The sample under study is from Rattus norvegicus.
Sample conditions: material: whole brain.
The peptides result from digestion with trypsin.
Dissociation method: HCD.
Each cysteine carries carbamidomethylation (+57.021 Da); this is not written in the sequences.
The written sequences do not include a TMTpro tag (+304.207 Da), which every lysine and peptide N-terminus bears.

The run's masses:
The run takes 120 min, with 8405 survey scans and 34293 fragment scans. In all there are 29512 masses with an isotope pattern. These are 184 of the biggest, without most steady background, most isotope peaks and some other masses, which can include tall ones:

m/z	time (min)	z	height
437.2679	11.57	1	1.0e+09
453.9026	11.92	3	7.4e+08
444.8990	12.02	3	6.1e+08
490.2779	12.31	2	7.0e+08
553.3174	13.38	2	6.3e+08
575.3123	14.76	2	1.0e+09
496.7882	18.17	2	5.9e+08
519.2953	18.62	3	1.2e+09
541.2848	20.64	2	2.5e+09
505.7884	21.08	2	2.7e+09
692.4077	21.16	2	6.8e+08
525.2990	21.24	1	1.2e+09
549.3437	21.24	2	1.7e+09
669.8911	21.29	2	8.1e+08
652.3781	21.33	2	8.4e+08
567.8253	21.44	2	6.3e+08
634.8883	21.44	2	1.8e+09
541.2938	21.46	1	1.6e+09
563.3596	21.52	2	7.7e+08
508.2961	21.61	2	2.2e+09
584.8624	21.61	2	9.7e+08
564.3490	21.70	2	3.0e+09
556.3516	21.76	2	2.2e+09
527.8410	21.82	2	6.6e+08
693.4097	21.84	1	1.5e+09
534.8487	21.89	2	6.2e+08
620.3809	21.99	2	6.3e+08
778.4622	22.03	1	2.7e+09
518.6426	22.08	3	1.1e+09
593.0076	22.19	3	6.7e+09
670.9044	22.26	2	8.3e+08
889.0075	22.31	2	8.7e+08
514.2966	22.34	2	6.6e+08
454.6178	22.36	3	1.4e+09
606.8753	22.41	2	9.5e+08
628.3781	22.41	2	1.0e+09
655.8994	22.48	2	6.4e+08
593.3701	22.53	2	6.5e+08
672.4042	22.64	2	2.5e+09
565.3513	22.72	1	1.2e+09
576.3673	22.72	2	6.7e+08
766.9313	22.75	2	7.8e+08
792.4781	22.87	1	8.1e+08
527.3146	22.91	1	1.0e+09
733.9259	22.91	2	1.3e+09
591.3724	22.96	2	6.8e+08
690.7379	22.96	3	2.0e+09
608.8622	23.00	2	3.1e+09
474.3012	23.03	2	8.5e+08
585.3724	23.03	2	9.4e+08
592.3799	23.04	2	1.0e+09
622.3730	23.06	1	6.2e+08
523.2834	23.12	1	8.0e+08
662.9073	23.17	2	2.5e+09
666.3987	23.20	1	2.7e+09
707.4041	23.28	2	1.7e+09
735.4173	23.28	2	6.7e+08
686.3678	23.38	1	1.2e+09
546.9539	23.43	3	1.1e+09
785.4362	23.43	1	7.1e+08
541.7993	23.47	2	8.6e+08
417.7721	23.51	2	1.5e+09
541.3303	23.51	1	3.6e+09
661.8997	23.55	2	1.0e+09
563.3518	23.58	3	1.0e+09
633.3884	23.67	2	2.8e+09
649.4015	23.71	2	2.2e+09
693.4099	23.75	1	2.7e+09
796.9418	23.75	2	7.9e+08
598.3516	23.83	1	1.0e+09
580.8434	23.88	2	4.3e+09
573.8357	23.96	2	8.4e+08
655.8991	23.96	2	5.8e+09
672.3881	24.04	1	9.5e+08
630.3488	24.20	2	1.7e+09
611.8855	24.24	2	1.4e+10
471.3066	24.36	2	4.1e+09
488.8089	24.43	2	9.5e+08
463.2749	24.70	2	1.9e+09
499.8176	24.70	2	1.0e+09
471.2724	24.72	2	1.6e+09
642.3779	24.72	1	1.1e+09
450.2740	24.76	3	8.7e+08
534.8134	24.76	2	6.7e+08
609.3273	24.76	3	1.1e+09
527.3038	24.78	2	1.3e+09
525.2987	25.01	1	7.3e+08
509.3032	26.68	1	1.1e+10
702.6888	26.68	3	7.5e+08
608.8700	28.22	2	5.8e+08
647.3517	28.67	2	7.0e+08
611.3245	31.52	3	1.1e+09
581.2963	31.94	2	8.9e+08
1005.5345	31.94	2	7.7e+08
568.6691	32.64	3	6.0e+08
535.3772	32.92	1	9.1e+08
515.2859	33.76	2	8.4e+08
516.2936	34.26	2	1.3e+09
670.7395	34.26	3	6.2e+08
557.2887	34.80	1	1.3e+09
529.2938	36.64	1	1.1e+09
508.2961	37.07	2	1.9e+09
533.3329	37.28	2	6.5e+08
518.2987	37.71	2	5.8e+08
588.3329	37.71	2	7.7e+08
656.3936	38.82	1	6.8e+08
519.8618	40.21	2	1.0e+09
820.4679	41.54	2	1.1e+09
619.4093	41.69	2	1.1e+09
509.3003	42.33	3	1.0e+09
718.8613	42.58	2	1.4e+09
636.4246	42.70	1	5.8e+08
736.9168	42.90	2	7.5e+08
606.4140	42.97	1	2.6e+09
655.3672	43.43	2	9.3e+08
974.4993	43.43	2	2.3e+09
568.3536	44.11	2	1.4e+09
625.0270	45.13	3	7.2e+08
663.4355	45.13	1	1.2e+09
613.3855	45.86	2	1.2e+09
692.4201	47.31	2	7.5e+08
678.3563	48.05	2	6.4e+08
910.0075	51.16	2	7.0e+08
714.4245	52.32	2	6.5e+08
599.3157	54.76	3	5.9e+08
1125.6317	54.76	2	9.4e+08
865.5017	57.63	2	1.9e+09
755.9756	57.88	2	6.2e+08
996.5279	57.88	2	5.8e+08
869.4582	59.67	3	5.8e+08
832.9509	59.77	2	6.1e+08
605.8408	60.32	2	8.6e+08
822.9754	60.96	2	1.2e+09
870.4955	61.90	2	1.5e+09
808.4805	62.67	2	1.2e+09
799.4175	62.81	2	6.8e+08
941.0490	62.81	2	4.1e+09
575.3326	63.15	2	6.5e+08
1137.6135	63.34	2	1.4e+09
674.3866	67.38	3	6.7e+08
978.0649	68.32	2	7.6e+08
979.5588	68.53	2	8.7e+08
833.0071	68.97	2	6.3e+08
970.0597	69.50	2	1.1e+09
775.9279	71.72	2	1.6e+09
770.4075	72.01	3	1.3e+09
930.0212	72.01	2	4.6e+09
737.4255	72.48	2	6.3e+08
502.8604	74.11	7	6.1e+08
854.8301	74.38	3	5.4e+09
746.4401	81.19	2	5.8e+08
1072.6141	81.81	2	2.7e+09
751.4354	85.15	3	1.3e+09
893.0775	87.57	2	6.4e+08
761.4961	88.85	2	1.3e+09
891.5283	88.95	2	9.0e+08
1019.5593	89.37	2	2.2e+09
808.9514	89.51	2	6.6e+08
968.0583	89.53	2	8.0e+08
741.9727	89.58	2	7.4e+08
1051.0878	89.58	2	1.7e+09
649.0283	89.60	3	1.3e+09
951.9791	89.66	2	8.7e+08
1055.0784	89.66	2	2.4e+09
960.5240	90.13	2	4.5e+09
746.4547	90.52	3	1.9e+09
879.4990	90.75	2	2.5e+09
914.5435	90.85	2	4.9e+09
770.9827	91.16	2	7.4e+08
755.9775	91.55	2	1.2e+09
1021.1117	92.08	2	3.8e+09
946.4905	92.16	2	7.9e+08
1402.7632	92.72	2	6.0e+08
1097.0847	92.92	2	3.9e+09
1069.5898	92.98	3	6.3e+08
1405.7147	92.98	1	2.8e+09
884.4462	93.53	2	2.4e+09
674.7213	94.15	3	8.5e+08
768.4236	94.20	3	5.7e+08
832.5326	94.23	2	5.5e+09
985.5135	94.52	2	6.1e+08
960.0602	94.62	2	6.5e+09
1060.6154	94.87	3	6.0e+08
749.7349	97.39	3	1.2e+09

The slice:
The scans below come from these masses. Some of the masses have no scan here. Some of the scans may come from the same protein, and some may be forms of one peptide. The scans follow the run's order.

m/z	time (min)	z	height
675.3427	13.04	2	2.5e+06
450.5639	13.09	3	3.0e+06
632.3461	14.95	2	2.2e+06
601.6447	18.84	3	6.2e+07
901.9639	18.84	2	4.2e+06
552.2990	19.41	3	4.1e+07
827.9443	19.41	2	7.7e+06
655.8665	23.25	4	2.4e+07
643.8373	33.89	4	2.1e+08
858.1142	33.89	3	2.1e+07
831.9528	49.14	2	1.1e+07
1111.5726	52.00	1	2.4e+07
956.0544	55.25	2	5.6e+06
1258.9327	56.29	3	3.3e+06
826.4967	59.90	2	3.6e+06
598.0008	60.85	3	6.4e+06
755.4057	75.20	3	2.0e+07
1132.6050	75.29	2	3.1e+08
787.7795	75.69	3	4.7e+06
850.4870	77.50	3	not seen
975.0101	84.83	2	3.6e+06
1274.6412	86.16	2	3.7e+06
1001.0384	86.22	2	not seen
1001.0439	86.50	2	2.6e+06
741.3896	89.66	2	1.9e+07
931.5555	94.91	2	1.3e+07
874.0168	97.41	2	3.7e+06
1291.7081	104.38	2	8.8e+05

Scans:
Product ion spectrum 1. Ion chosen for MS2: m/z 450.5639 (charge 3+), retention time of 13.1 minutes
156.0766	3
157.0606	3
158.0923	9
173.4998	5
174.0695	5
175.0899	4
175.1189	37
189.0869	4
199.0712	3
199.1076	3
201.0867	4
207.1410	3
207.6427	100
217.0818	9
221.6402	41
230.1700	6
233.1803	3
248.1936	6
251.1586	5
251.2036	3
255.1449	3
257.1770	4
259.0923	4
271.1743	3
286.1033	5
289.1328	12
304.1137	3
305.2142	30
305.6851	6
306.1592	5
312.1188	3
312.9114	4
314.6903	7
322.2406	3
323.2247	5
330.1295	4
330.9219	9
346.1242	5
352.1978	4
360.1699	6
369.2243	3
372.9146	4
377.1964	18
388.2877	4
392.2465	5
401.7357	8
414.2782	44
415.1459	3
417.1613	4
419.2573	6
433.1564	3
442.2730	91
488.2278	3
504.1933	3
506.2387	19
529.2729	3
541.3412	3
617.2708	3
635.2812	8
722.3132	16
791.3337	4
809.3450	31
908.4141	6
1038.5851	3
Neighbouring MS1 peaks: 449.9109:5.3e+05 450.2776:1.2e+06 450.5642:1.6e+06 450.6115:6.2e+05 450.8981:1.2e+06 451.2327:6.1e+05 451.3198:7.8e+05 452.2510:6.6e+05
Likeliest peptide: HVSSEEAMR
P(correct): 0.99
Protein: Transcription elongation factor A like 5 (Tceal5, M0RDJ7)
Fragment annotation:
- 158.0923: y1-NH3
- 175.1189: y1
- 189.0869: SE-CO internal
- 199.0712: SE-H2O internal
- 201.0867: EA internal
- 217.0818: SE internal
- 221.6402: b1²⁺
- 259.0923: EE internal
- 271.1743: b2²⁺
- 286.1033: SSE-H2O internal
- 289.1328: y2-NH3
- 304.1137: SSE internal
- 305.2142: whole tag
- 305.6851: b3-H2O²⁺
- 306.1592: y2
- 312.1188: EEA-H2O internal
- 314.6903: b3²⁺
- 330.1295: EEA internal
- 346.1242: SEE internal
- 360.1699: y3-NH3
- 377.1964: y3
- 414.2782: a1
- 417.1613: SEEA internal
- 433.1564: SSEE internal
- 442.2730: b1
- 488.2278: y4-H2O
- 506.2387: y4
- 541.3412: b2
- 617.2708: y5-H2O
- 635.2812: y5
- 722.3132: y6
- 791.3337: y7-H2O
- 809.3450: y7
- 908.4141: y8

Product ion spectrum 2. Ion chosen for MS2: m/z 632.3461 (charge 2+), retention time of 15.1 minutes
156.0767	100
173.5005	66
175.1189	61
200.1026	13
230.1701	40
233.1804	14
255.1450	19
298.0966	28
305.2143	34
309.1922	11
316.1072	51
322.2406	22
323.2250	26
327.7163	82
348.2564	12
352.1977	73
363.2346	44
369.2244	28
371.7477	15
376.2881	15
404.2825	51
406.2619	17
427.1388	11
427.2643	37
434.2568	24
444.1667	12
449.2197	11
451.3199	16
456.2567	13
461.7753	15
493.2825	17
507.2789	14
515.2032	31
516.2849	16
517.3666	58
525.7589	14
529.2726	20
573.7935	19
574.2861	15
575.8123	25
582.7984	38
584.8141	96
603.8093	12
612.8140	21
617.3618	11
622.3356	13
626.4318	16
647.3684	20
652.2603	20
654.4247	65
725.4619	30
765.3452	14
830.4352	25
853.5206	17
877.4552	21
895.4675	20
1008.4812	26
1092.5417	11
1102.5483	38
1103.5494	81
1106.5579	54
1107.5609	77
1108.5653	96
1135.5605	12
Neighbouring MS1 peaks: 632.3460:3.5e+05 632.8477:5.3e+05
Likeliest peptide: ETSVSSPPR
P(correct): 0.70
Runners-up: another sequence or form - 0.30
Protein: Golgin B1 (Golgb1, G3V6A8), if the peptide is right
Fragment annotation:
- 175.1189: y1
- 255.1450: y2-NH3
- 305.2143: whole tag
- 352.1977: y3-NH3
- 369.2244: y3
- 406.2619: a1
- 434.2568: b1
- 456.2567: y4
- 622.3356: b3
- 830.4352: y8
- 877.4552: b6-H2O
- 895.4675: b6

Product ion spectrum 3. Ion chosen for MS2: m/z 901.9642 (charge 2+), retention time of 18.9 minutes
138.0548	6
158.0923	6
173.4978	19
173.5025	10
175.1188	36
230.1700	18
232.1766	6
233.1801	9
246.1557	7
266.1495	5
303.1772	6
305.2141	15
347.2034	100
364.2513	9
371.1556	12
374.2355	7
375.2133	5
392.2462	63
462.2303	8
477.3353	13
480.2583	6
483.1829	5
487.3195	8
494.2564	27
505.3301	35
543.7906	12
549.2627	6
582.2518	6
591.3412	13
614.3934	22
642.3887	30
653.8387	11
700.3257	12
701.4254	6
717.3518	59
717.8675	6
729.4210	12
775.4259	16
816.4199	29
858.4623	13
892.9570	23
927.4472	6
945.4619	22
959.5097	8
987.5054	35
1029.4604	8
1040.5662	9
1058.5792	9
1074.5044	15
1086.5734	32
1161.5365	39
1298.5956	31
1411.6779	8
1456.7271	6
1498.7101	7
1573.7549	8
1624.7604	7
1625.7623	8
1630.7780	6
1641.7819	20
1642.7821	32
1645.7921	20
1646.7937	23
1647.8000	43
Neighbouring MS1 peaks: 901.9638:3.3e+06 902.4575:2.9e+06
Likeliest peptide: SLHSEEVPASDTAR
P(correct): 0.99
Protein: IQ motif and SEC7 domain-containing protein 1 (Iqsec1, A0A0G2JUG7)
Fragment annotation:
- 158.0923: y1-NH3
- 175.1188: y1
- 246.1557: y2
- 305.2141: whole tag
- 347.2034: y3
- 364.2513: a1
- 371.1556: PASD internal
- 392.2462: b1
- 462.2303: y4
- 477.3353: a2
- 483.1829: HSEE internal
- 487.3195: b2-H2O
- 505.3301: b2
- 543.7906: b7²⁺
- 549.2627: y5
- 614.3934: a3
- 642.3887: b3
- 700.3257: y7-NH3
- 701.4254: a4
- 717.3518: y7
- 729.4210: b4
- 816.4199: y8
- 858.4623: b5
- 892.9570: prec-H2O²⁺
- 927.4472: y9-H2O
- 945.4619: y9
- 959.5097: a6
- 987.5054: b6
- 1058.5792: a7
- 1074.5044: y10
- 1086.5734: b7
- 1161.5365: y11
- 1298.5956: y12
- 1411.6779: y13
- 1456.7271: b11

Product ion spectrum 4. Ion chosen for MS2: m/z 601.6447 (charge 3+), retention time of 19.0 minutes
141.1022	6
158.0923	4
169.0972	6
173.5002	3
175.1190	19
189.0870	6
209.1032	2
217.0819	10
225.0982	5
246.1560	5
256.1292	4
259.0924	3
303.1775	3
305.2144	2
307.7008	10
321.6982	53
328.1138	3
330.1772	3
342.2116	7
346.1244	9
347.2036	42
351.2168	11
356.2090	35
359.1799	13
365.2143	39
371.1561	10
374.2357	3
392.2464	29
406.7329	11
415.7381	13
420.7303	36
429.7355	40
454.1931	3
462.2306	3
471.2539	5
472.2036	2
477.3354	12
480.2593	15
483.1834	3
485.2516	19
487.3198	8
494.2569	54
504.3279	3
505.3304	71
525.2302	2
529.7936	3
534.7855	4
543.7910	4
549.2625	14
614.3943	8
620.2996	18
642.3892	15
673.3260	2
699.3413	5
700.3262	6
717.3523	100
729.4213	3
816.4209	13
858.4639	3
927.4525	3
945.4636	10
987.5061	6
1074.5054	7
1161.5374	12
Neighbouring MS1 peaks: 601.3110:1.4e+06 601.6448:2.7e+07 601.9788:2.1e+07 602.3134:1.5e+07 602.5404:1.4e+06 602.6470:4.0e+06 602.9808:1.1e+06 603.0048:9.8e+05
The same neutral mass as scan 3, at another charge and at about the same time. Shared peaks include that scan's y3, y4, y5, y7, y8, y9, y10 and y11.
Likeliest peptide: SLHSEEVPASDTAR
P(correct): 0.99
Protein: IQ motif and SEC7 domain-containing protein 1 (Iqsec1, A0A0G2JUG7)
Fragment annotation:
- 141.1022: PA-CO internal
- 158.0923: y1-NH3
- 169.0972: PA internal
- 175.1190: y1
- 189.0870: SE-CO internal
- 217.0819: SE internal
- 225.0982: HS internal
- 246.1560: y2
- 256.1292: PAS internal
- 259.0924: EE internal
- 305.2144: whole tag
- 321.6982: b3²⁺
- 328.1138: SEE-H2O internal
- 330.1772: y3-NH3
- 346.1244: SEE internal
- 347.2036: y3
- 356.2090: b4-H2O²⁺
- 359.1799: y7²⁺
- 365.2143: b4²⁺
- 371.1561: PASD internal
- 392.2464: b1
- 420.7303: b5-H2O²⁺
- 429.7355: b5²⁺
- 462.2306: y4
- 472.2036: PASDT internal
- 477.3354: a2
- 483.1834: HSEE internal
- 485.2516: b6-H2O²⁺
- 487.3198: b2-H2O
- 494.2569: b6²⁺
- 505.3304: b2
- 534.7855: b7-H2O²⁺
- 543.7910: b7²⁺
- 549.2625: y5
- 614.3943: a3
- 620.2996: y6
- 642.3892: b3
- 699.3413: y7-H2O
- 700.3262: y7-NH3
- 717.3523: y7
- 729.4213: b4
- 816.4209: y8
- 858.4639: b5
- 927.4525: y9-H2O
- 945.4636: y9
- 987.5061: b6
- 1074.5054: y10
- 1161.5374: y11

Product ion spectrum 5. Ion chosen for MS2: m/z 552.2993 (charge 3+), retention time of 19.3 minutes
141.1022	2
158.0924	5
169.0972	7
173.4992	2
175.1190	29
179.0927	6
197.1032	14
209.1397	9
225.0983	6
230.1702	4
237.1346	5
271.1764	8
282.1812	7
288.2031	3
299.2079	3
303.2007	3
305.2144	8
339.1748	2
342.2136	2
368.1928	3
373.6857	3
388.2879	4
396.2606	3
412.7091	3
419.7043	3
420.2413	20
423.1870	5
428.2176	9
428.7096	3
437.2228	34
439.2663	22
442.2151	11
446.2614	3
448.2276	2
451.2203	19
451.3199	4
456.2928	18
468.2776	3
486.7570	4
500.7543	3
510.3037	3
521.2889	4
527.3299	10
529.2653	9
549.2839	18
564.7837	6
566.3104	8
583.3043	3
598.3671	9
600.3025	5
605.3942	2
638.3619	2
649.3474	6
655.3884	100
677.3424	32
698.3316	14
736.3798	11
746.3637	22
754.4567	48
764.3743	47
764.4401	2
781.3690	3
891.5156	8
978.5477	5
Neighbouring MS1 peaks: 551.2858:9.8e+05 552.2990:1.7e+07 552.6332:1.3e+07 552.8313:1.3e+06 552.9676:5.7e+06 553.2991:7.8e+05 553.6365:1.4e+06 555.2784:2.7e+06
Likeliest peptide: DEQSHVGAAPALR
P(correct): 0.99
Protein: CRACD like (Cracdl, A0A8I6AQQ3)
Fragment annotation:
- 141.1022: AP-CO internal
- 158.0924: y1-NH3
- 169.0972: AP internal
- 175.1190: y1
- 197.1032: SH-CO internal
- 209.1397: HV-CO internal
- 225.0983: SH internal
- 237.1346: HV internal
- 271.1764: y2-NH3
- 282.1812: PAL internal
- 288.2031: y2
- 305.2144: whole tag
- 342.2136: y3-NH3
- 420.2413: b1
- 439.2663: y4-NH3
- 442.2151: b5-H2O²⁺
- 446.2614: y9²⁺
- 451.2203: b5²⁺
- 456.2928: y4
- 500.7543: b6²⁺
- 510.3037: y5-NH3
- 521.2889: a2
- 527.3299: y5
- 529.2653: b7²⁺
- 549.2839: b2
- 564.7837: b8²⁺
- 598.3671: y6
- 600.3025: b9²⁺
- 638.3619: y7-NH3
- 649.3474: a3
- 655.3884: y7
- 677.3424: b3
- 736.3798: a4
- 746.3637: b4-H2O
- 754.4567: y8
- 764.3743: b4
- 891.5156: y9
- 978.5477: y10

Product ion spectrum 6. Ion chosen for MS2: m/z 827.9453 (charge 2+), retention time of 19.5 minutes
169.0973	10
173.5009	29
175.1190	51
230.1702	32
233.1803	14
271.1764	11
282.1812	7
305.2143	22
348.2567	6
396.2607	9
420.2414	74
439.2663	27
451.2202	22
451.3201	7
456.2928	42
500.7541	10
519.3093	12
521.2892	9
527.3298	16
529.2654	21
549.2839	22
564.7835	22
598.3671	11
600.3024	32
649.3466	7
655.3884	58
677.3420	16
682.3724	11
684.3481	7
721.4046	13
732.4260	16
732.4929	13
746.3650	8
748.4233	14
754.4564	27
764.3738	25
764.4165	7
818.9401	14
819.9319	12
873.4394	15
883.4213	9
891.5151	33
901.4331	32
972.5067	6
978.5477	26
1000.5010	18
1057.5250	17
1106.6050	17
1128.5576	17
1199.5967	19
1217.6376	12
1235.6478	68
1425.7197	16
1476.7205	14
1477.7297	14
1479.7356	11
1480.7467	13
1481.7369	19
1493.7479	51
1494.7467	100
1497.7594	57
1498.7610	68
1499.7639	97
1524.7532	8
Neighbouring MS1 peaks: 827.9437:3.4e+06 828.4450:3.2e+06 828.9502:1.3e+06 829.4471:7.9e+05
Same neutral mass as scan 5, in a different charge state and at about the same time. Recurring here: that scan's y1, y4, y5, y6, y7, y8, y9 and y10.
Likeliest peptide: DEQSHVGAAPALR
P(correct): 0.99
Protein: CRACD like (Cracdl, A0A8I6AQQ3)
Fragment annotation:
- 169.0973: AP internal
- 175.1190: y1
- 271.1764: y2-NH3
- 282.1812: PAL internal
- 305.2143: whole tag
- 420.2414: b1
- 439.2663: y4-NH3
- 456.2928: y4
- 500.7541: b6²⁺
- 521.2892: a2
- 527.3298: y5
- 529.2654: b7²⁺
- 549.2839: b2
- 564.7835: b8²⁺
- 598.3671: y6
- 600.3024: b9²⁺
- 649.3466: a3
- 655.3884: y7
- 677.3420: b3
- 684.3481: b11²⁺
- 746.3650: b4-H2O
- 754.4564: y8
- 764.3738: b4
- 818.9401: prec-H2O²⁺
- 873.4394: a5
- 883.4213: b5-H2O
- 891.5151: y9
- 901.4331: b5
- 972.5067: a6
- 978.5477: y10
- 1000.5010: b6
- 1057.5250: b7
- 1106.6050: y11
- 1128.5576: b8
- 1199.5967: b9
- 1217.6376: y12-H2O
- 1235.6478: y12

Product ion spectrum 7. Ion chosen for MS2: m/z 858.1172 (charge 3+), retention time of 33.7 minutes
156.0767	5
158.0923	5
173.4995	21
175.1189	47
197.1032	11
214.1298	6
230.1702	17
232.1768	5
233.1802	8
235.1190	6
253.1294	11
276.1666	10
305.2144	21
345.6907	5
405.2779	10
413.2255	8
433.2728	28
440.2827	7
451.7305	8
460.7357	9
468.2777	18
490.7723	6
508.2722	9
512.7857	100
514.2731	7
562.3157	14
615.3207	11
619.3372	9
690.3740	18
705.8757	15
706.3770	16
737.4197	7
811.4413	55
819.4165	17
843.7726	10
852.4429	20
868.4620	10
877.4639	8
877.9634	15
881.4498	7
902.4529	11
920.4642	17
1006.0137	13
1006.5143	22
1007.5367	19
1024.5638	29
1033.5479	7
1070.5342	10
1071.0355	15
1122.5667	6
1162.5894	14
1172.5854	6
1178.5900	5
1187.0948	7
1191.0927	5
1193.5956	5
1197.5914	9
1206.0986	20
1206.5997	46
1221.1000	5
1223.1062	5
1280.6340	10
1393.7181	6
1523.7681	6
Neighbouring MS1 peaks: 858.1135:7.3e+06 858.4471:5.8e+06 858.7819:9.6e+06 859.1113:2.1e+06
Likeliest peptide: QEGAETLELSADGRPVTTHTR
P(correct): 0.99
Protein: Vesicular glutamate transporter 1 (Slc17a7, Q62634)
Fragment annotation:
- 158.0923: y1-NH3
- 175.1189: y1
- 214.1298: GR internal
- 276.1666: y2
- 305.2144: whole tag
- 405.2779: a1
- 413.2255: y3
- 433.2728: b1
- 512.7857: y9²⁺
- 514.2731: y4
- 562.3157: b2
- 615.3207: y5
- 619.3372: b3
- 690.3740: b4
- 705.8757: y13²⁺
- 706.3770: y13²⁺ isotope
- 811.4413: y7
- 819.4165: b5
- 852.4429: prec-NH3³⁺
- 868.4620: y16-H2O²⁺
- 877.4639: y16²⁺
- 877.9634: y16²⁺ isotope
- 881.4498: b14²⁺
- 902.4529: b6-H2O
- 920.4642: b6
- 1006.0137: y19²⁺
- 1006.5143: y19²⁺ isotope
- 1007.5367: y9-NH3
- 1024.5638: y9
- 1033.5479: b7
- 1070.5342: y20²⁺
- 1071.0355: y20²⁺ isotope
- 1122.5667: y10-NH3
- 1162.5894: b8
- 1191.0927: b20-NH3²⁺
- 1193.5956: y11-NH3
- 1280.6340: y12-NH3
- 1393.7181: y13-NH3

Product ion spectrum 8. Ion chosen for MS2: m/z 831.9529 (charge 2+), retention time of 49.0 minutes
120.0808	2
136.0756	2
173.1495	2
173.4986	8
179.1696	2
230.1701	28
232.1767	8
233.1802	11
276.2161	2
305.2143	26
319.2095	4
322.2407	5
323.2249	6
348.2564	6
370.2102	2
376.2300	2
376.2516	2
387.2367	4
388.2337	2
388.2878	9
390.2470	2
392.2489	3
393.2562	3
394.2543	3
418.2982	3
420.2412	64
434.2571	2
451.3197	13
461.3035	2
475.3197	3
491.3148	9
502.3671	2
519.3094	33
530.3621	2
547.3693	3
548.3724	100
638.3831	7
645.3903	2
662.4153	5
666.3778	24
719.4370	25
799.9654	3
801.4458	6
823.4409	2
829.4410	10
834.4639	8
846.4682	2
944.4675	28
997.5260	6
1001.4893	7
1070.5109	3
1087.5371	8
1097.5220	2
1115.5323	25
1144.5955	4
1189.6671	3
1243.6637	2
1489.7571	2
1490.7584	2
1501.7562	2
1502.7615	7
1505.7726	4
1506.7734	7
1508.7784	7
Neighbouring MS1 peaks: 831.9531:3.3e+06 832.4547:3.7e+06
Likeliest peptide: DVFYDGNPK
P(correct): 0.99
Protein: Selenoprotein O (Selenoo, B2GVA1)
Fragment annotation:
- 120.0808: immonium F
- 136.0756: immonium Y
- 305.2143: whole tag
- 392.2489: a1
- 420.2412: b1
- 451.3197: y1
- 491.3148: a2
- 519.3094: b2
- 530.3621: y2-H2O
- 548.3724: y2
- 638.3831: a3
- 645.3903: y3-NH3
- 662.4153: y3
- 666.3778: b3
- 719.4370: y4
- 801.4458: a4
- 823.4409: prec-NH3²⁺
- 829.4410: b4
- 834.4639: y5
- 944.4675: b5
- 997.5260: y6
- 1001.4893: b6
- 1087.5371: a7
- 1097.5220: b7-H2O
- 1115.5323: b7
- 1144.5955: y7
- 1243.6637: y8

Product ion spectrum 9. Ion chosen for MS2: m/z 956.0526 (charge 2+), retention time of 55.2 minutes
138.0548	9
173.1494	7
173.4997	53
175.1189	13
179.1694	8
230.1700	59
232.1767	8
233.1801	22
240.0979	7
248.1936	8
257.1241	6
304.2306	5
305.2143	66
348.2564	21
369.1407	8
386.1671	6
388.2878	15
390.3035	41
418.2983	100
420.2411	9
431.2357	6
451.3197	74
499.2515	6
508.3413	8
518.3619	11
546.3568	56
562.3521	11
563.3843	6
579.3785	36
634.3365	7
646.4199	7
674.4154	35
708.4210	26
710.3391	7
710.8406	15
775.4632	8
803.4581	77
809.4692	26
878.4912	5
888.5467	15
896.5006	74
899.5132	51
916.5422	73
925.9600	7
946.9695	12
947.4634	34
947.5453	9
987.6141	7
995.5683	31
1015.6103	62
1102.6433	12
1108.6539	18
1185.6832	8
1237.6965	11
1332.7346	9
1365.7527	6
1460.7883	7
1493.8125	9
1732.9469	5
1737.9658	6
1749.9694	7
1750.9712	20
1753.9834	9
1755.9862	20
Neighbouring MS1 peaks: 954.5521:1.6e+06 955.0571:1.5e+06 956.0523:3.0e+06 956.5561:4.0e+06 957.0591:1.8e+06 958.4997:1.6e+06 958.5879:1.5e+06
Likeliest peptide: LQQELVSTEQK
P(correct): 0.99
Protein: A-kinase anchoring protein 9 (Akap9, A0A0G2K548)
Fragment annotation:
- 257.1241: QQ internal
- 305.2143: whole tag
- 386.1671: QQE internal
- 390.3035: a1
- 418.2983: b1
- 451.3197: y1
- 499.2515: QQEL internal
- 518.3619: a2
- 546.3568: b2
- 562.3521: y2-NH3
- 579.3785: y2
- 646.4199: a3
- 674.4154: b3
- 708.4210: y3
- 775.4632: a4
- 803.4581: b4
- 809.4692: y4
- 878.4912: y5-H2O
- 888.5467: a5
- 896.5006: y5
- 899.5132: b5-NH3
- 916.5422: b5
- 947.5453: prec-NH3²⁺
- 987.6141: a6
- 995.5683: y6
- 1015.6103: b6
- 1102.6433: b7
- 1108.6539: y7
- 1185.6832: b8-H2O
- 1237.6965: y8
- 1332.7346: b9
- 1365.7527: y9
- 1460.7883: b10
- 1493.8125: y10

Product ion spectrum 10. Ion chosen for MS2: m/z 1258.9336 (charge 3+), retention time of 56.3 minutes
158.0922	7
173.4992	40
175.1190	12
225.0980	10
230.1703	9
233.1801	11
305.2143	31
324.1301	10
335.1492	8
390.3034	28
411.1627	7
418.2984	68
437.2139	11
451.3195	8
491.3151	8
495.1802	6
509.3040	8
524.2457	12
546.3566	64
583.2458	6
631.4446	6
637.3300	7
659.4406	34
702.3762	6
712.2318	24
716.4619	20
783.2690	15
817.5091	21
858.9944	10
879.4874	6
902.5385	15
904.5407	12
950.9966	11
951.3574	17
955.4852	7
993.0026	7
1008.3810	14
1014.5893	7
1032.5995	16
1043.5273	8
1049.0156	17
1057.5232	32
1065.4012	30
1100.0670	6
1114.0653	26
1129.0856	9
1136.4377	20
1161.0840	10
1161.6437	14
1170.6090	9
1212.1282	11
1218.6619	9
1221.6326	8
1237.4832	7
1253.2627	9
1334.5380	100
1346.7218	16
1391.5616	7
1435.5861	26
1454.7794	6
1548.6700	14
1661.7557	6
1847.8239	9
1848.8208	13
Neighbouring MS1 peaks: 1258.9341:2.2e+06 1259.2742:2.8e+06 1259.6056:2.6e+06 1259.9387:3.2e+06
Likeliest peptide: LQLGTSQEGQGQTASHGELLTPTAGGPAAGCCCR
P(correct): 0.99
Protein: Calcium/calmodulin-dependent protein kinase type 1 (Camk1, Q63450)
Fragment annotation:
- 158.0922: y1-NH3
- 175.1190: y1
- 225.0980: SH internal
- 305.2143: whole tag
- 324.1301: HGE internal
- 335.1492: y2
- 390.3034: a1
- 411.1627: SHGE internal
- 418.2984: b1
- 437.2139: HGEL internal
- 495.1802: y3
- 546.3566: b2
- 631.4446: a3
- 659.4406: b3
- 712.2318: y5
- 716.4619: b4
- 783.2690: y6
- 817.5091: b5
- 904.5407: b6
- 951.3574: y8
- 955.4852: b16-H2O²⁺
- 993.0026: b17²⁺
- 1008.3810: y9
- 1014.5893: b7-H2O
- 1032.5995: b7
- 1049.0156: b18-NH3²⁺
- 1057.5232: b18²⁺
- 1065.4012: y10
- 1114.0653: b19²⁺
- 1136.4377: y11
- 1161.6437: b8
- 1170.6090: b20²⁺
- 1212.1282: b21-H2O²⁺
- 1218.6619: b9
- 1237.4832: y12
- 1253.2627: prec-NH3³⁺
- 1334.5380: y13
- 1346.7218: b10
- 1435.5861: y14
- 1548.6700: y15
- 1661.7557: y16
- 1847.8239: y18
- 1848.8208: y18 isotope

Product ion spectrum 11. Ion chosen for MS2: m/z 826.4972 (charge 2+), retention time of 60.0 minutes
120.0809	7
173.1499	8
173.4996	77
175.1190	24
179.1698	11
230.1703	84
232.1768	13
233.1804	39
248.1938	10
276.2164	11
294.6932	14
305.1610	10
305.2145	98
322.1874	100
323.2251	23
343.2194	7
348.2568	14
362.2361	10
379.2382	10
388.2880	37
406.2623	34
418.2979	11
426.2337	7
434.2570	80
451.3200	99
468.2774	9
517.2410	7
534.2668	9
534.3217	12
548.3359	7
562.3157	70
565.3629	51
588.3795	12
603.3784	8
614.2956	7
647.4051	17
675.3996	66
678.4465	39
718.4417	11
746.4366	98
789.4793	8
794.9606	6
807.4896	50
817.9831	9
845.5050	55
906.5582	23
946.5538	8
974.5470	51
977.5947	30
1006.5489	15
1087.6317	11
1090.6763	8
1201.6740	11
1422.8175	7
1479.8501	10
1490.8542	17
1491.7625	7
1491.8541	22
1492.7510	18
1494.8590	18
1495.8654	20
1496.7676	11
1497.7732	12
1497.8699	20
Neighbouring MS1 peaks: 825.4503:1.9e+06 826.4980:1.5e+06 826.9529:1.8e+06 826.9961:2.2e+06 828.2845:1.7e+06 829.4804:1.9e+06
Likeliest peptide: EQLAVELNK
P(correct): 0.99
Protein: A-kinase anchoring protein 9 (Akap9, A0A0G2K548)
Fragment annotation:
- 305.2145: whole tag
- 406.2623: a1
- 434.2570: b1
- 451.3200: y1
- 534.3217: a2
- 548.3359: y2-NH3
- 562.3157: b2
- 565.3629: y2
- 647.4051: a3
- 675.3996: b3
- 678.4465: y3
- 718.4417: a4
- 746.4366: b4
- 789.4793: y4-H2O
- 807.4896: y4
- 817.9831: prec-NH3²⁺
- 845.5050: b5
- 906.5582: y5
- 946.5538: a6
- 974.5470: b6
- 977.5947: y6
- 1087.6317: b7
- 1090.6763: y7
- 1201.6740: b8

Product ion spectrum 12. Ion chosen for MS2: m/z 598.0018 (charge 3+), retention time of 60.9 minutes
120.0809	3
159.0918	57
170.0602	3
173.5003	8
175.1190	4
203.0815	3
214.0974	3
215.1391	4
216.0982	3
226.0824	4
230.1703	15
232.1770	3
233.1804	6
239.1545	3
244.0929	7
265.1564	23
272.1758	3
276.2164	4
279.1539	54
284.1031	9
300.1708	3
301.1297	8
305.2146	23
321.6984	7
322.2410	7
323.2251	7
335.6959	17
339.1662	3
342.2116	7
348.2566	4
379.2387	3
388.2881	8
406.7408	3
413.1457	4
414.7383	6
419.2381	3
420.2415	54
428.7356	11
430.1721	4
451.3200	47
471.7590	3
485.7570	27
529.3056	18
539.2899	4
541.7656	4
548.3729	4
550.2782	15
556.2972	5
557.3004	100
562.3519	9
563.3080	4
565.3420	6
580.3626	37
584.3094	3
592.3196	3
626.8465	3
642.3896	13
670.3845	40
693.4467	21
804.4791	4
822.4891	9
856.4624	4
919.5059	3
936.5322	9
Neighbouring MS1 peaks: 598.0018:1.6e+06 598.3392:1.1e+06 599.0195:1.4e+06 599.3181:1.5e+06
Likeliest peptide: DHLWNELEK
P(correct): 0.99
Protein: Golgin B1 (Golgb1, G3V6A8)
Fragment annotation:
- 159.0918: immonium W
- 216.0982: NE-CO internal
- 226.0824: NE-H2O internal
- 244.0929: NE internal
- 272.1758: LW-CO internal
- 279.1539: b2²⁺
- 300.1708: LW internal
- 301.1297: WN internal
- 305.2146: whole tag
- 335.6959: b3²⁺
- 420.2415: b1
- 428.7356: b4²⁺
- 430.1721: WNE internal
- 451.3200: y1
- 485.7570: b5²⁺
- 529.3056: a2
- 539.2899: b2-H2O
- 541.7656: b6-NH3²⁺
- 550.2782: b6²⁺
- 557.3004: b2
- 562.3519: y2-H2O
- 580.3626: y2
- 592.3196: prec-NH3³⁺
- 642.3896: a3
- 670.3845: b3
- 693.4467: y3
- 804.4791: y4-H2O
- 822.4891: y4
- 856.4624: b4
- 919.5059: y5-NH3
- 936.5322: y5

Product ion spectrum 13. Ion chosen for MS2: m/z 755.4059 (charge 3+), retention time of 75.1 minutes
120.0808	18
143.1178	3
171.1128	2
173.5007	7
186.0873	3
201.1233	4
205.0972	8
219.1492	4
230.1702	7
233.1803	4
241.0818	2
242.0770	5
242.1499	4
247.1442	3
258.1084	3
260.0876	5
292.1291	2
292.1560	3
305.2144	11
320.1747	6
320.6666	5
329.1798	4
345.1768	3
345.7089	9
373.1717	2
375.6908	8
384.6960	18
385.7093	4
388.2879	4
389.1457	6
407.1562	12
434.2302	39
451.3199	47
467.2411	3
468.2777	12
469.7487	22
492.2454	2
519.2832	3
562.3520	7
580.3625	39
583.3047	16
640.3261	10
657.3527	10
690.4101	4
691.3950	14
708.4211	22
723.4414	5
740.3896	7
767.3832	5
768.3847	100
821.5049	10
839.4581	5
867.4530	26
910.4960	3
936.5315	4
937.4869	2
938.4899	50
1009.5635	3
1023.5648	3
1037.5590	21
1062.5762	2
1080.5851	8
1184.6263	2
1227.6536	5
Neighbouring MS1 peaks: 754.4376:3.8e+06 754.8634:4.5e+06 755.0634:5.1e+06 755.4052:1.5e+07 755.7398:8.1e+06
Likeliest peptide: YDGQVAVFGSDLQEK
P(correct): 0.99
Protein: Ubiquitin-like modifier-activating enzyme 1 (Uba1, Q5U300)
Fragment annotation:
- 120.0808: immonium F
- 143.1178: VA-CO internal
- 171.1128: VA internal
- 186.0873: GQ internal
- 205.0972: FG internal
- 219.1492: VF-CO internal
- 242.0770: GSD-H2O internal
- 242.1499: LQ internal
- 247.1442: VF internal
- 258.1084: QE internal
- 260.0876: GSD internal
- 292.1291: FGS internal
- 305.2144: whole tag
- 345.7089: y3-H2O²⁺
- 373.1717: GSDL internal
- 407.1562: FGSD internal
- 451.3199: y1
- 468.2777: b1
- 562.3520: y2-H2O
- 580.3625: y2
- 583.3047: b2
- 640.3261: b3
- 690.4101: y3-H2O
- 691.3950: y3-NH3
- 708.4211: y3
- 740.3896: a4
- 768.3847: b4
- 821.5049: y4
- 839.4581: a5
- 867.4530: b5
- 910.4960: a6
- 936.5315: y5
- 938.4899: b6
- 1009.5635: a7
- 1023.5648: y6
- 1037.5590: b7
- 1062.5762: y7-H2O
- 1080.5851: y7
- 1184.6263: b8
- 1227.6536: y8

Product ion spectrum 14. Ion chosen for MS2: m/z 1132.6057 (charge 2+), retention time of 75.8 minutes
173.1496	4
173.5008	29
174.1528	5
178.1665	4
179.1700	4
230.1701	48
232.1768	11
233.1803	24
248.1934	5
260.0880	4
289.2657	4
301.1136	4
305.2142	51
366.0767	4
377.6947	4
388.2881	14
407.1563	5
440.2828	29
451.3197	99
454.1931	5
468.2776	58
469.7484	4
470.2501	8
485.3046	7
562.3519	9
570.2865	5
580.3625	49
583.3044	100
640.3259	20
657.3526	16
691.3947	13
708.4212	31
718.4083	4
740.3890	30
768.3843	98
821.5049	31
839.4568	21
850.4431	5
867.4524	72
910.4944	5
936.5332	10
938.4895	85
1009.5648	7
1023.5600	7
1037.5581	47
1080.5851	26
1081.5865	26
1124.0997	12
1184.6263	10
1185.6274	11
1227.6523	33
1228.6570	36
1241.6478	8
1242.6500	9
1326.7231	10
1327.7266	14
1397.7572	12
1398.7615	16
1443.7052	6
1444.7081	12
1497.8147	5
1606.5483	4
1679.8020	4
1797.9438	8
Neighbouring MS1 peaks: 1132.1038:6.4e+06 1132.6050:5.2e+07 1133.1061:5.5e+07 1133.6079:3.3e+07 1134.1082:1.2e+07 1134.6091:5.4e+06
The same neutral mass as scan 13, in a different charge state. Shared peaks include scan 13's y1, y2, y3, y4, y5, y6, y7 and y8.
Likeliest peptide: YDGQVAVFGSDLQEK
P(correct): 0.99
Protein: Ubiquitin-like modifier-activating enzyme 1 (Uba1, Q5U300)
Fragment annotation:
- 260.0880: GSD internal
- 301.1136: DGQ internal
- 305.2142: whole tag
- 407.1563: FGSD internal
- 440.2828: a1
- 451.3197: y1
- 468.2776: b1
- 562.3519: y2-H2O
- 580.3625: y2
- 583.3044: b2
- 640.3259: b3
- 691.3947: y3-NH3
- 708.4212: y3
- 740.3890: a4
- 768.3843: b4
- 821.5049: y4
- 839.4568: a5
- 867.4524: b5
- 910.4944: a6
- 936.5332: y5
- 938.4895: b6
- 1009.5648: a7
- 1023.5600: y6
- 1037.5581: b7
- 1080.5851: y7
- 1081.5865: y7 isotope
- 1124.0997: prec-NH3²⁺
- 1184.6263: b8
- 1185.6274: b8 isotope
- 1227.6523: y8
- 1228.6570: y8 isotope
- 1241.6478: b9
- 1242.6500: b9 isotope
- 1326.7231: y9
- 1327.7266: y9 isotope
- 1397.7572: y10
- 1398.7615: y10 isotope
- 1443.7052: b11

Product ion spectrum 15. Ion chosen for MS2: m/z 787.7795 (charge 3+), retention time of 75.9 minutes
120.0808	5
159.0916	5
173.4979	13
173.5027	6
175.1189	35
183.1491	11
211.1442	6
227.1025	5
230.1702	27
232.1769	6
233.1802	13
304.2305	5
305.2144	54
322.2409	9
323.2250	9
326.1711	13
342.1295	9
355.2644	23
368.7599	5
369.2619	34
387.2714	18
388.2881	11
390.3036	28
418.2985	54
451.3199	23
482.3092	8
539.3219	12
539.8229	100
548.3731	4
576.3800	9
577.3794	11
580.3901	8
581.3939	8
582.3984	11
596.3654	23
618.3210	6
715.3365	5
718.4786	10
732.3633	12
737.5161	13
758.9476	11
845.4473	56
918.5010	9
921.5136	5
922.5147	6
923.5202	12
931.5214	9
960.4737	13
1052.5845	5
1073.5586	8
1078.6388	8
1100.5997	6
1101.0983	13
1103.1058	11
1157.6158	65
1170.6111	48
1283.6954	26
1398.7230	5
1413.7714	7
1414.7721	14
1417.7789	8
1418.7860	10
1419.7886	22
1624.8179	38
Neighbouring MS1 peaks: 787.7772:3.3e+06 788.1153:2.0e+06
Likeliest peptide: KPEDIPLDINLSNER
P(correct): 0.99
Protein: A-kinase anchoring protein 9 (Akap9, A0A0G2K548)
Fragment annotation:
- 175.1189: y1
- 183.1491: IP-CO internal
- 211.1442: IP internal
- 227.1025: PE internal
- 305.2144: whole tag
- 326.1711: DIP internal
- 342.1295: PED internal
- 369.2619: b1²⁺
- 482.3092: b3²⁺
- 539.8229: b4²⁺
- 596.3654: b5²⁺
- 618.3210: y5
- 715.3365: y6-NH3
- 732.3633: y6
- 737.5161: b1
- 758.9476: b8²⁺
- 845.4473: y7
- 960.4737: y8
- 1073.5586: y9
- 1078.6388: b4
- 1170.6111: y10
- 1283.6954: y11
- 1398.7230: y12
- 1624.8179: y14

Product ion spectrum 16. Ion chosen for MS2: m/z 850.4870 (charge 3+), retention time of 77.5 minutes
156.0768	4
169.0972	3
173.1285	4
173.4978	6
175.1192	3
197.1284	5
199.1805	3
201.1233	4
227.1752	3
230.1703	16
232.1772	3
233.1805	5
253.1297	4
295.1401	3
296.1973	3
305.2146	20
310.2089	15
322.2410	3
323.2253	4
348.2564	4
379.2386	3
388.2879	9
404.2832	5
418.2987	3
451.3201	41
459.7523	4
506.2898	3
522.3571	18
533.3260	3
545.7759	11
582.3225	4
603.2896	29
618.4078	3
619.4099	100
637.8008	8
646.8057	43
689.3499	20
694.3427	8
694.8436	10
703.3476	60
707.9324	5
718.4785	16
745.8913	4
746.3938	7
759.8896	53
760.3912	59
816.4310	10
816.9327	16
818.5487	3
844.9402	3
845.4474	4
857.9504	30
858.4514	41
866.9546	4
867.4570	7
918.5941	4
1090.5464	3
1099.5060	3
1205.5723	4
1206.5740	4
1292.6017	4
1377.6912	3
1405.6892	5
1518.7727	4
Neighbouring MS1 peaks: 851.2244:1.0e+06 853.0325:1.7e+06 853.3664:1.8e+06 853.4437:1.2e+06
Likeliest peptide: RAEQEGDDSLLITVVPAK
P(correct): 0.99
Protein: Nexilin (Nexn, Q9Z2J4)
Fragment annotation:
- 169.0972: PA internal
- 173.1285: SL-CO internal
- 197.1284: VP internal
- 199.1805: LL-CO internal
- 201.1233: SL internal
- 227.1752: LL internal
- 296.1973: VVP internal
- 305.2146: whole tag
- 310.2089: y3²⁺
- 451.3201: y1
- 459.7523: b5²⁺
- 522.3571: y2
- 545.7759: b7²⁺
- 603.2896: b8²⁺
- 619.4099: y3
- 637.8008: b9-H2O²⁺
- 646.8057: b9²⁺
- 694.3427: b10-H2O²⁺
- 694.8436: b10-H2O²⁺ isotope
- 703.3476: b10²⁺
- 718.4785: y4
- 759.8896: b11²⁺
- 760.3912: b11²⁺ isotope
- 816.4310: b12²⁺
- 816.9327: b12²⁺ isotope
- 857.9504: b13-H2O²⁺
- 858.4514: b13-H2O²⁺ isotope
- 866.9546: b13²⁺
- 867.4570: b13²⁺ isotope
- 918.5941: y6
- 1090.5464: b7
- 1205.5723: b8
- 1206.5740: b8 isotope
- 1292.6017: b9
- 1377.6912: a10
- 1405.6892: b10
- 1518.7727: b11

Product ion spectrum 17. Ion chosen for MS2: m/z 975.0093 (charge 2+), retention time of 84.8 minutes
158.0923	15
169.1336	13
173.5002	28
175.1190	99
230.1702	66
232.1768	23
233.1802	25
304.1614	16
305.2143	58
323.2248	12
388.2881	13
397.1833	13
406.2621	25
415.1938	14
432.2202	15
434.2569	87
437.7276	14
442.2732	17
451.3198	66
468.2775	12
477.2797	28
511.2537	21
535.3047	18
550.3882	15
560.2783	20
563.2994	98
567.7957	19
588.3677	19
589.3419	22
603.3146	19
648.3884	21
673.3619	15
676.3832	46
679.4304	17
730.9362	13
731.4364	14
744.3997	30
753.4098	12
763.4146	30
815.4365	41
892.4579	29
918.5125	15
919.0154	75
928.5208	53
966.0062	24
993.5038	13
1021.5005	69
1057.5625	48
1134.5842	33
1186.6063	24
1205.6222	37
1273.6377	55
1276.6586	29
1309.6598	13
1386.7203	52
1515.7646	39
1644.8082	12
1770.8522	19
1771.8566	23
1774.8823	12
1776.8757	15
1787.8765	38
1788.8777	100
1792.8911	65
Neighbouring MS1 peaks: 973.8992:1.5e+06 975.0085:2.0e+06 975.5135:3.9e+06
Likeliest peptide: EELSEEIAALQQER
P(correct): 0.99
Protein: Ciliary rootlet coiled-coil, rootletin (Crocc, A0A8I5ZN13)
Fragment annotation:
- 158.0923: y1-NH3
- 175.1190: y1
- 304.1614: y2
- 305.2143: whole tag
- 406.2621: a1
- 415.1938: y3-NH3
- 432.2202: y3
- 434.2569: b1
- 535.3047: a2
- 560.2783: y4
- 563.2994: b2
- 648.3884: a3
- 673.3619: y5
- 676.3832: b3
- 744.3997: y6
- 763.4146: b4
- 815.4365: y7
- 892.4579: b5
- 928.5208: y8
- 966.0062: prec-H2O²⁺
- 993.5038: a6
- 1021.5005: b6
- 1057.5625: y9
- 1134.5842: b7
- 1186.6063: y10
- 1205.6222: b8
- 1273.6377: y11
- 1276.6586: b9
- 1386.7203: y12
- 1515.7646: y13

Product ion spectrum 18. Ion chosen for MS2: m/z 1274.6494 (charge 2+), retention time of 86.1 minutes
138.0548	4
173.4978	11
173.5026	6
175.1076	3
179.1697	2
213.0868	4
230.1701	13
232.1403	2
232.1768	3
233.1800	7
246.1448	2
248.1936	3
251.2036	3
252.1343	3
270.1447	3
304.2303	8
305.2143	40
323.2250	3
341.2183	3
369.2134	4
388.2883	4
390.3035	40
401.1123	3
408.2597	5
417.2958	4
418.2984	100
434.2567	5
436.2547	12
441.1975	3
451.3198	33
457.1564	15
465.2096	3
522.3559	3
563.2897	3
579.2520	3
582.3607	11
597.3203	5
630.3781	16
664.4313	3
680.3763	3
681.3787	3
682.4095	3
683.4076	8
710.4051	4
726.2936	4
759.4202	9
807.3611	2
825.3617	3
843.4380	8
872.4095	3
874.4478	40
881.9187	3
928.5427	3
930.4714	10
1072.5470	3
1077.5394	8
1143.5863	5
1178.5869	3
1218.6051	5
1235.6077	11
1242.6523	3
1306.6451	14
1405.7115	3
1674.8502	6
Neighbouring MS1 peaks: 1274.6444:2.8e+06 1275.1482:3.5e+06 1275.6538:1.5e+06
Likeliest peptide: LPDEDPTAVAGTFSCTMK
P(correct): 0.99
Protein: Coatomer subunit gamma (Copg2, A0ABK0L4I3)
Fragment annotation:
- 213.0868: PD internal
- 252.1343: PTA-H2O internal
- 270.1447: PTA internal
- 305.2143: whole tag
- 369.2134: PTAV internal
- 390.3035: a1
- 418.2984: b1
- 451.3198: y1
- 457.1564: PDED internal
- 582.3607: y2
- 630.3781: b3
- 683.4076: y3
- 759.4202: b4
- 843.4380: y4
- 874.4478: b5
- 930.4714: y5
- 1072.5470: b7
- 1077.5394: y6
- 1143.5863: b8
- 1178.5869: y7
- 1235.6077: y8
- 1242.6523: b9
- 1306.6451: y9
- 1405.7115: y10
- 1674.8502: y13

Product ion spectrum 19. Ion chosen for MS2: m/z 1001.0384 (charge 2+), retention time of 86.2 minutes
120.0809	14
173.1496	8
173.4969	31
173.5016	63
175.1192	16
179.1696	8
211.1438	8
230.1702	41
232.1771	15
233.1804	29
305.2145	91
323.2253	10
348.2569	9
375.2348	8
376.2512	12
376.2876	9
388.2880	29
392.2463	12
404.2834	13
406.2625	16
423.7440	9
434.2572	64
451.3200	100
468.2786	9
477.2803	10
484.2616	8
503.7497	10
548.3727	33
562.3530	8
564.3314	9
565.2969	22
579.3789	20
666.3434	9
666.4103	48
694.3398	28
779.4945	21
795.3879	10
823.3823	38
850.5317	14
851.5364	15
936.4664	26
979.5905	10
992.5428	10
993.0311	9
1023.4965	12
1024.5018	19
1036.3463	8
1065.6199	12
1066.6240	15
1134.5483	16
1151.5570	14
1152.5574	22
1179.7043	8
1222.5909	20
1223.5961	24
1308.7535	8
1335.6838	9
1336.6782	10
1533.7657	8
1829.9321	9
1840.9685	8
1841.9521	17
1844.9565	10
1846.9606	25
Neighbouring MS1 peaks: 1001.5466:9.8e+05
Likeliest peptide: EMEELSQALSQK
P(correct): 0.90
Protein: Golgin B1 (Golgb1, G3V6A8)
Fragment annotation:
- 305.2145: whole tag
- 406.2625: a1
- 434.2572: b1
- 451.3200: y1
- 562.3530: y2-NH3
- 565.2969: b2
- 579.3789: y2
- 666.3434: a3
- 666.4103: y3
- 694.3398: b3
- 779.4945: y4
- 795.3879: a4
- 823.3823: b4
- 850.5317: y5
- 851.5364: y5 isotope
- 936.4664: b5
- 1023.4965: b6
- 1065.6199: y7
- 1066.6240: y7 isotope
- 1151.5570: b7
- 1222.5909: b8
- 1223.5961: b8 isotope
- 1335.6838: b9
- 1336.6782: b9 isotope

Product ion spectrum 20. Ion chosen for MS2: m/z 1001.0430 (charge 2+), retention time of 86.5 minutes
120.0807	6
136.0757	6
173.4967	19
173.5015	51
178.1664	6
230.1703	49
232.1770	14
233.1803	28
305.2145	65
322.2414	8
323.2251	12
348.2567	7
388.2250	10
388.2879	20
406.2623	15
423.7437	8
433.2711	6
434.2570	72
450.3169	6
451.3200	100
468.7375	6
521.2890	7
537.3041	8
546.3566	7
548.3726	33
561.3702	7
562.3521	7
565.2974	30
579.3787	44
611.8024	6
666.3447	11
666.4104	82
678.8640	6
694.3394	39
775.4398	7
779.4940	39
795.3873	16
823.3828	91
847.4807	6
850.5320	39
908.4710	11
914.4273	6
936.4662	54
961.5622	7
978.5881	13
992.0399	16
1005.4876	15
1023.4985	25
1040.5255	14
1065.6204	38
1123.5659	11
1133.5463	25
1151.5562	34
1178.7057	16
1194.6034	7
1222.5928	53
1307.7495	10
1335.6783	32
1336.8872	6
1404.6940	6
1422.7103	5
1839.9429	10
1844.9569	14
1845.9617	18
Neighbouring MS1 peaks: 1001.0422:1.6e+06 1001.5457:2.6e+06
The same precursor as scan 19 and at about the same time. Recurring here: scan 19's b8, b9, y1, y2, y3, y4, y5 and y7.
Likeliest peptide: EMEELSQALSQK
P(correct): 0.99
Protein: Golgin B1 (Golgb1, G3V6A8)
Fragment annotation:
- 305.2145: whole tag
- 406.2623: a1
- 434.2570: b1
- 451.3200: y1
- 537.3041: a2
- 561.3702: y2-H2O
- 562.3521: y2-NH3
- 565.2974: b2
- 579.3787: y2
- 666.3447: a3
- 666.4104: y3
- 694.3394: b3
- 779.4940: y4
- 795.3873: a4
- 823.3828: b4
- 850.5320: y5
- 908.4710: a5
- 936.4662: b5
- 961.5622: y6-NH3
- 978.5881: y6
- 992.0399: prec-H2O²⁺
- 1005.4876: b6-H2O
- 1023.4985: b6
- 1065.6204: y7
- 1123.5659: a7
- 1133.5463: b7-H2O
- 1151.5562: b7
- 1178.7057: y8
- 1194.6034: a8
- 1222.5928: b8
- 1307.7495: y9
- 1335.6783: b9
- 1404.6940: b10-H2O
- 1422.7103: b10

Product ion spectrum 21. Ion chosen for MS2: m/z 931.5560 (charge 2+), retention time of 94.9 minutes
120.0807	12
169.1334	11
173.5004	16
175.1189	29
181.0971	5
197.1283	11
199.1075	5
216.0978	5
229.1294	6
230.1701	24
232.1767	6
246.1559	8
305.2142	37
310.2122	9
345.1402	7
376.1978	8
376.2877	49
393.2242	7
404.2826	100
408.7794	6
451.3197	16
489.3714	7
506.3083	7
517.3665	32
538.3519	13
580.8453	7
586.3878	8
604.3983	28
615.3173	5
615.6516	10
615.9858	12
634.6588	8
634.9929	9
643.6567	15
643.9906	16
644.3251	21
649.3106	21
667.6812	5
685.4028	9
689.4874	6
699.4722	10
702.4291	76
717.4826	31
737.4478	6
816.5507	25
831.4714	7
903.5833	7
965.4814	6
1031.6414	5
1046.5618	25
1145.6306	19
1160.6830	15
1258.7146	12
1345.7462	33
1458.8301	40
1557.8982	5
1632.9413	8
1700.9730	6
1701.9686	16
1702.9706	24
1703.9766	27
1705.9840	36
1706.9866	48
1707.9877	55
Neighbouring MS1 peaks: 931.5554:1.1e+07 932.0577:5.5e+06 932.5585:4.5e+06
Likeliest peptide: VISLVSQEPVLFAR
P(correct): 0.99
Protein: ABC-type oligopeptide transporter ABCB9 (Abcb9, Q9QYJ4)
Fragment annotation:
- 120.0807: immonium F
- 169.1334: PV-CO internal
- 175.1189: y1
- 197.1283: PV internal
- 216.0978: SQ internal
- 229.1294: y2-NH3
- 246.1559: y2
- 305.2142: whole tag
- 310.2122: PVL internal
- 345.1402: SQE internal
- 376.1978: y3-NH3
- 376.2877: a1
- 393.2242: y3
- 404.2826: b1
- 489.3714: a2
- 506.3083: y4
- 517.3665: b2
- 586.3878: b3-H2O
- 604.3983: b3
- 685.4028: y6-NH3
- 689.4874: a4
- 699.4722: b4-H2O
- 702.4291: y6
- 717.4826: b4
- 816.5507: b5
- 831.4714: y7
- 903.5833: b6
- 1031.6414: b7
- 1046.5618: y9
- 1145.6306: y10
- 1160.6830: b8
- 1258.7146: y11
- 1345.7462: y12
- 1458.8301: y13

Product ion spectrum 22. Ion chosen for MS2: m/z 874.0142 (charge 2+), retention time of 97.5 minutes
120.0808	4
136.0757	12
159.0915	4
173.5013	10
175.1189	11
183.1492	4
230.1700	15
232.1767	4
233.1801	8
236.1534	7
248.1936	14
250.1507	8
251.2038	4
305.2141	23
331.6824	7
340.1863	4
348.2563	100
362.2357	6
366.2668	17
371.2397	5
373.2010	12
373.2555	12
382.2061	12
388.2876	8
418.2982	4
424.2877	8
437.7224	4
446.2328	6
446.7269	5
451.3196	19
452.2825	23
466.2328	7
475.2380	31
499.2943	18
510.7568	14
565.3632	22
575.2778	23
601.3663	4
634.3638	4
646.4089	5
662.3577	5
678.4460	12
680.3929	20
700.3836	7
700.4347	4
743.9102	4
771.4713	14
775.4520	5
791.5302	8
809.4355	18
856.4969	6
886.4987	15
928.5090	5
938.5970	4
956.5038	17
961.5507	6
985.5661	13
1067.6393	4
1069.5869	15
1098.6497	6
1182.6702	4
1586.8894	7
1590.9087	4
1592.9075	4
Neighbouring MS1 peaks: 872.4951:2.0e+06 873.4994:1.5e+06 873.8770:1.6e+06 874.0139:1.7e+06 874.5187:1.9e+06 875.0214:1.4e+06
Likeliest peptide: FLDEFLLNK
P(correct): 0.99
Protein: Unconventional myosin-IXb (Myo9b, Q63358)
Fragment annotation:
- 120.0808: immonium F
- 305.2141: whole tag
- 424.2877: a1
- 451.3196: y1
- 452.2825: b1
- 565.3632: b2
- 678.4460: y3
- 680.3929: b3
- 791.5302: y4
- 809.4355: b4
- 928.5090: a5
- 938.5970: y5
- 956.5038: b5
- 1067.6393: y6
- 1069.5869: b6
- 1182.6702: b7

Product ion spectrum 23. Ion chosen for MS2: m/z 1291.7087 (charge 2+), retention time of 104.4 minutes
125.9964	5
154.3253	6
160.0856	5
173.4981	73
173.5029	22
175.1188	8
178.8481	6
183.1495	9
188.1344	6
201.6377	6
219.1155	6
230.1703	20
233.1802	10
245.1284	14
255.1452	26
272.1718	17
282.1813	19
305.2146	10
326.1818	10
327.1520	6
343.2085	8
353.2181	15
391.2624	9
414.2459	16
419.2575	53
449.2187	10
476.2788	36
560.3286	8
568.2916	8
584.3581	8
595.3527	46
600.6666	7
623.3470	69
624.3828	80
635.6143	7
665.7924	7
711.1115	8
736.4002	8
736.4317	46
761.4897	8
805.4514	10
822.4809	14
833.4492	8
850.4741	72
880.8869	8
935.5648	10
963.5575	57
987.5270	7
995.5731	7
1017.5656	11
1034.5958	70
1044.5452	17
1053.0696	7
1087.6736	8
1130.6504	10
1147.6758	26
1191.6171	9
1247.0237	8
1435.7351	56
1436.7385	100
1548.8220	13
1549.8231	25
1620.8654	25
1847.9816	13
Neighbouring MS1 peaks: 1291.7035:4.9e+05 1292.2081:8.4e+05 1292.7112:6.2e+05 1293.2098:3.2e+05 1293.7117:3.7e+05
Likeliest peptide: NGFLNLALPFFGFSEPLAAPR
P(correct): 0.99
Protein: Ubiquitin-like modifier-activating enzyme 1 (Uba1, Q5U300)
Fragment annotation:
- 175.1188: y1
- 245.1284: PF internal
- 255.1452: y2-NH3
- 272.1718: y2
- 282.1813: ALP internal
- 305.2146: whole tag
- 326.1818: y3-NH3
- 343.2085: y3
- 353.2181: PLAA internal
- 391.2624: a1
- 414.2459: y4
- 419.2575: b1
- 449.2187: PFFG internal
- 476.2788: b2
- 595.3527: a3
- 623.3470: b3
- 624.3828: y6
- 736.4002: y7-NH3
- 736.4317: b4
- 822.4809: a5
- 833.4492: b5-NH3
- 850.4741: b5
- 935.5648: a6
- 963.5575: b6
- 987.5270: y9
- 1017.5656: b7-NH3
- 1034.5958: b7
- 1044.5452: y10
- 1130.6504: b8-NH3
- 1147.6758: b8
- 1191.6171: y11
- 1435.7351: y13
- 1548.8220: y14

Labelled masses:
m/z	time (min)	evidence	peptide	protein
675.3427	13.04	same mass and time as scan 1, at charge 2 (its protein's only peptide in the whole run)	HVSSEEAMR	Tceal5 (rests on one peptide)
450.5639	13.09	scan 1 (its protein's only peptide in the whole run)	HVSSEEAMR	Tceal5 (rests on one peptide)
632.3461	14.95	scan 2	ETSVSSPPR (uncertain)	Golgb1, if the peptide is right
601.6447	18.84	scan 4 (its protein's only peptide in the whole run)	SLHSEEVPASDTAR	Iqsec1 (rests on one peptide)
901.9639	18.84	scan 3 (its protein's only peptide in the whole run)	SLHSEEVPASDTAR	Iqsec1 (rests on one peptide)
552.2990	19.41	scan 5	DEQSHVGAAPALR	Cracdl
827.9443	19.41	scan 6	DEQSHVGAAPALR	Cracdl
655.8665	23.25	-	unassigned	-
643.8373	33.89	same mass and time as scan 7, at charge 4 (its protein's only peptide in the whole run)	QEGAETLELSADGRPVTTHTR	Slc17a7 (rests on one peptide)
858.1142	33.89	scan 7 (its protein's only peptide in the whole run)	QEGAETLELSADGRPVTTHTR	Slc17a7 (rests on one peptide)
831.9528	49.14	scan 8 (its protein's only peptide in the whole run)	DVFYDGNPK	Selenoo (rests on one peptide)
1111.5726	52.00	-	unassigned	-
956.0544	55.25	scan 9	LQQELVSTEQK	Akap9
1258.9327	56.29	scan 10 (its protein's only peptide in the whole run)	LQLGTSQEGQGQTASHGELLTPTAGGPAAGCCCR	Camk1 (rests on one peptide)
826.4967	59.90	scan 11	EQLAVELNK	Akap9
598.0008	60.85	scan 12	DHLWNELEK	Golgb1
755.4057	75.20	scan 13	YDGQVAVFGSDLQEK	Uba1
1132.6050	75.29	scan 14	YDGQVAVFGSDLQEK	Uba1
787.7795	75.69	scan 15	KPEDIPLDINLSNER	Akap9
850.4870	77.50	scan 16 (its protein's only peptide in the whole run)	RAEQEGDDSLLITVVPAK	Nexn (rests on one peptide)
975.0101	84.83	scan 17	EELSEEIAALQQER	Crocc
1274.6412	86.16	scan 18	LPDEDPTAVAGTFSCTMK	Copg2
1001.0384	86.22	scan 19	EMEELSQALSQK	Golgb1
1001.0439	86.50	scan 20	EMEELSQALSQK	Golgb1
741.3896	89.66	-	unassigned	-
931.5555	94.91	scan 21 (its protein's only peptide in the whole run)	VISLVSQEPVLFAR	Abcb9 (rests on one peptide)
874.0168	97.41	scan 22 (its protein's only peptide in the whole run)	FLDEFLLNK	Myo9b (rests on one peptide)
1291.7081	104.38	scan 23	NGFLNLALPFFGFSEPLAAPR	Uba1

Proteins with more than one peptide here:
- Scans 9, 11 and 15: 3 peptides of A-kinase anchoring protein 9 (Akap9, A0A0G2K548). These scans cover residues 1660-1674, 1863-1871 and 2324-2334 of its 3847 residues.
- Scans 12, 19 and 20: 2 peptides of Golgin B1 (Golgb1, G3V6A8). These scans cover residues 852-863 and 2814-2822 of its 3228 residues. Scan 2 may belong here too.
- Scans 13, 14 and 23: 2 peptides of Ubiquitin-like modifier-activating enzyme 1 (Uba1, Q5U300). These scans cover residues 451-465 and 924-944 of its 1058 residues.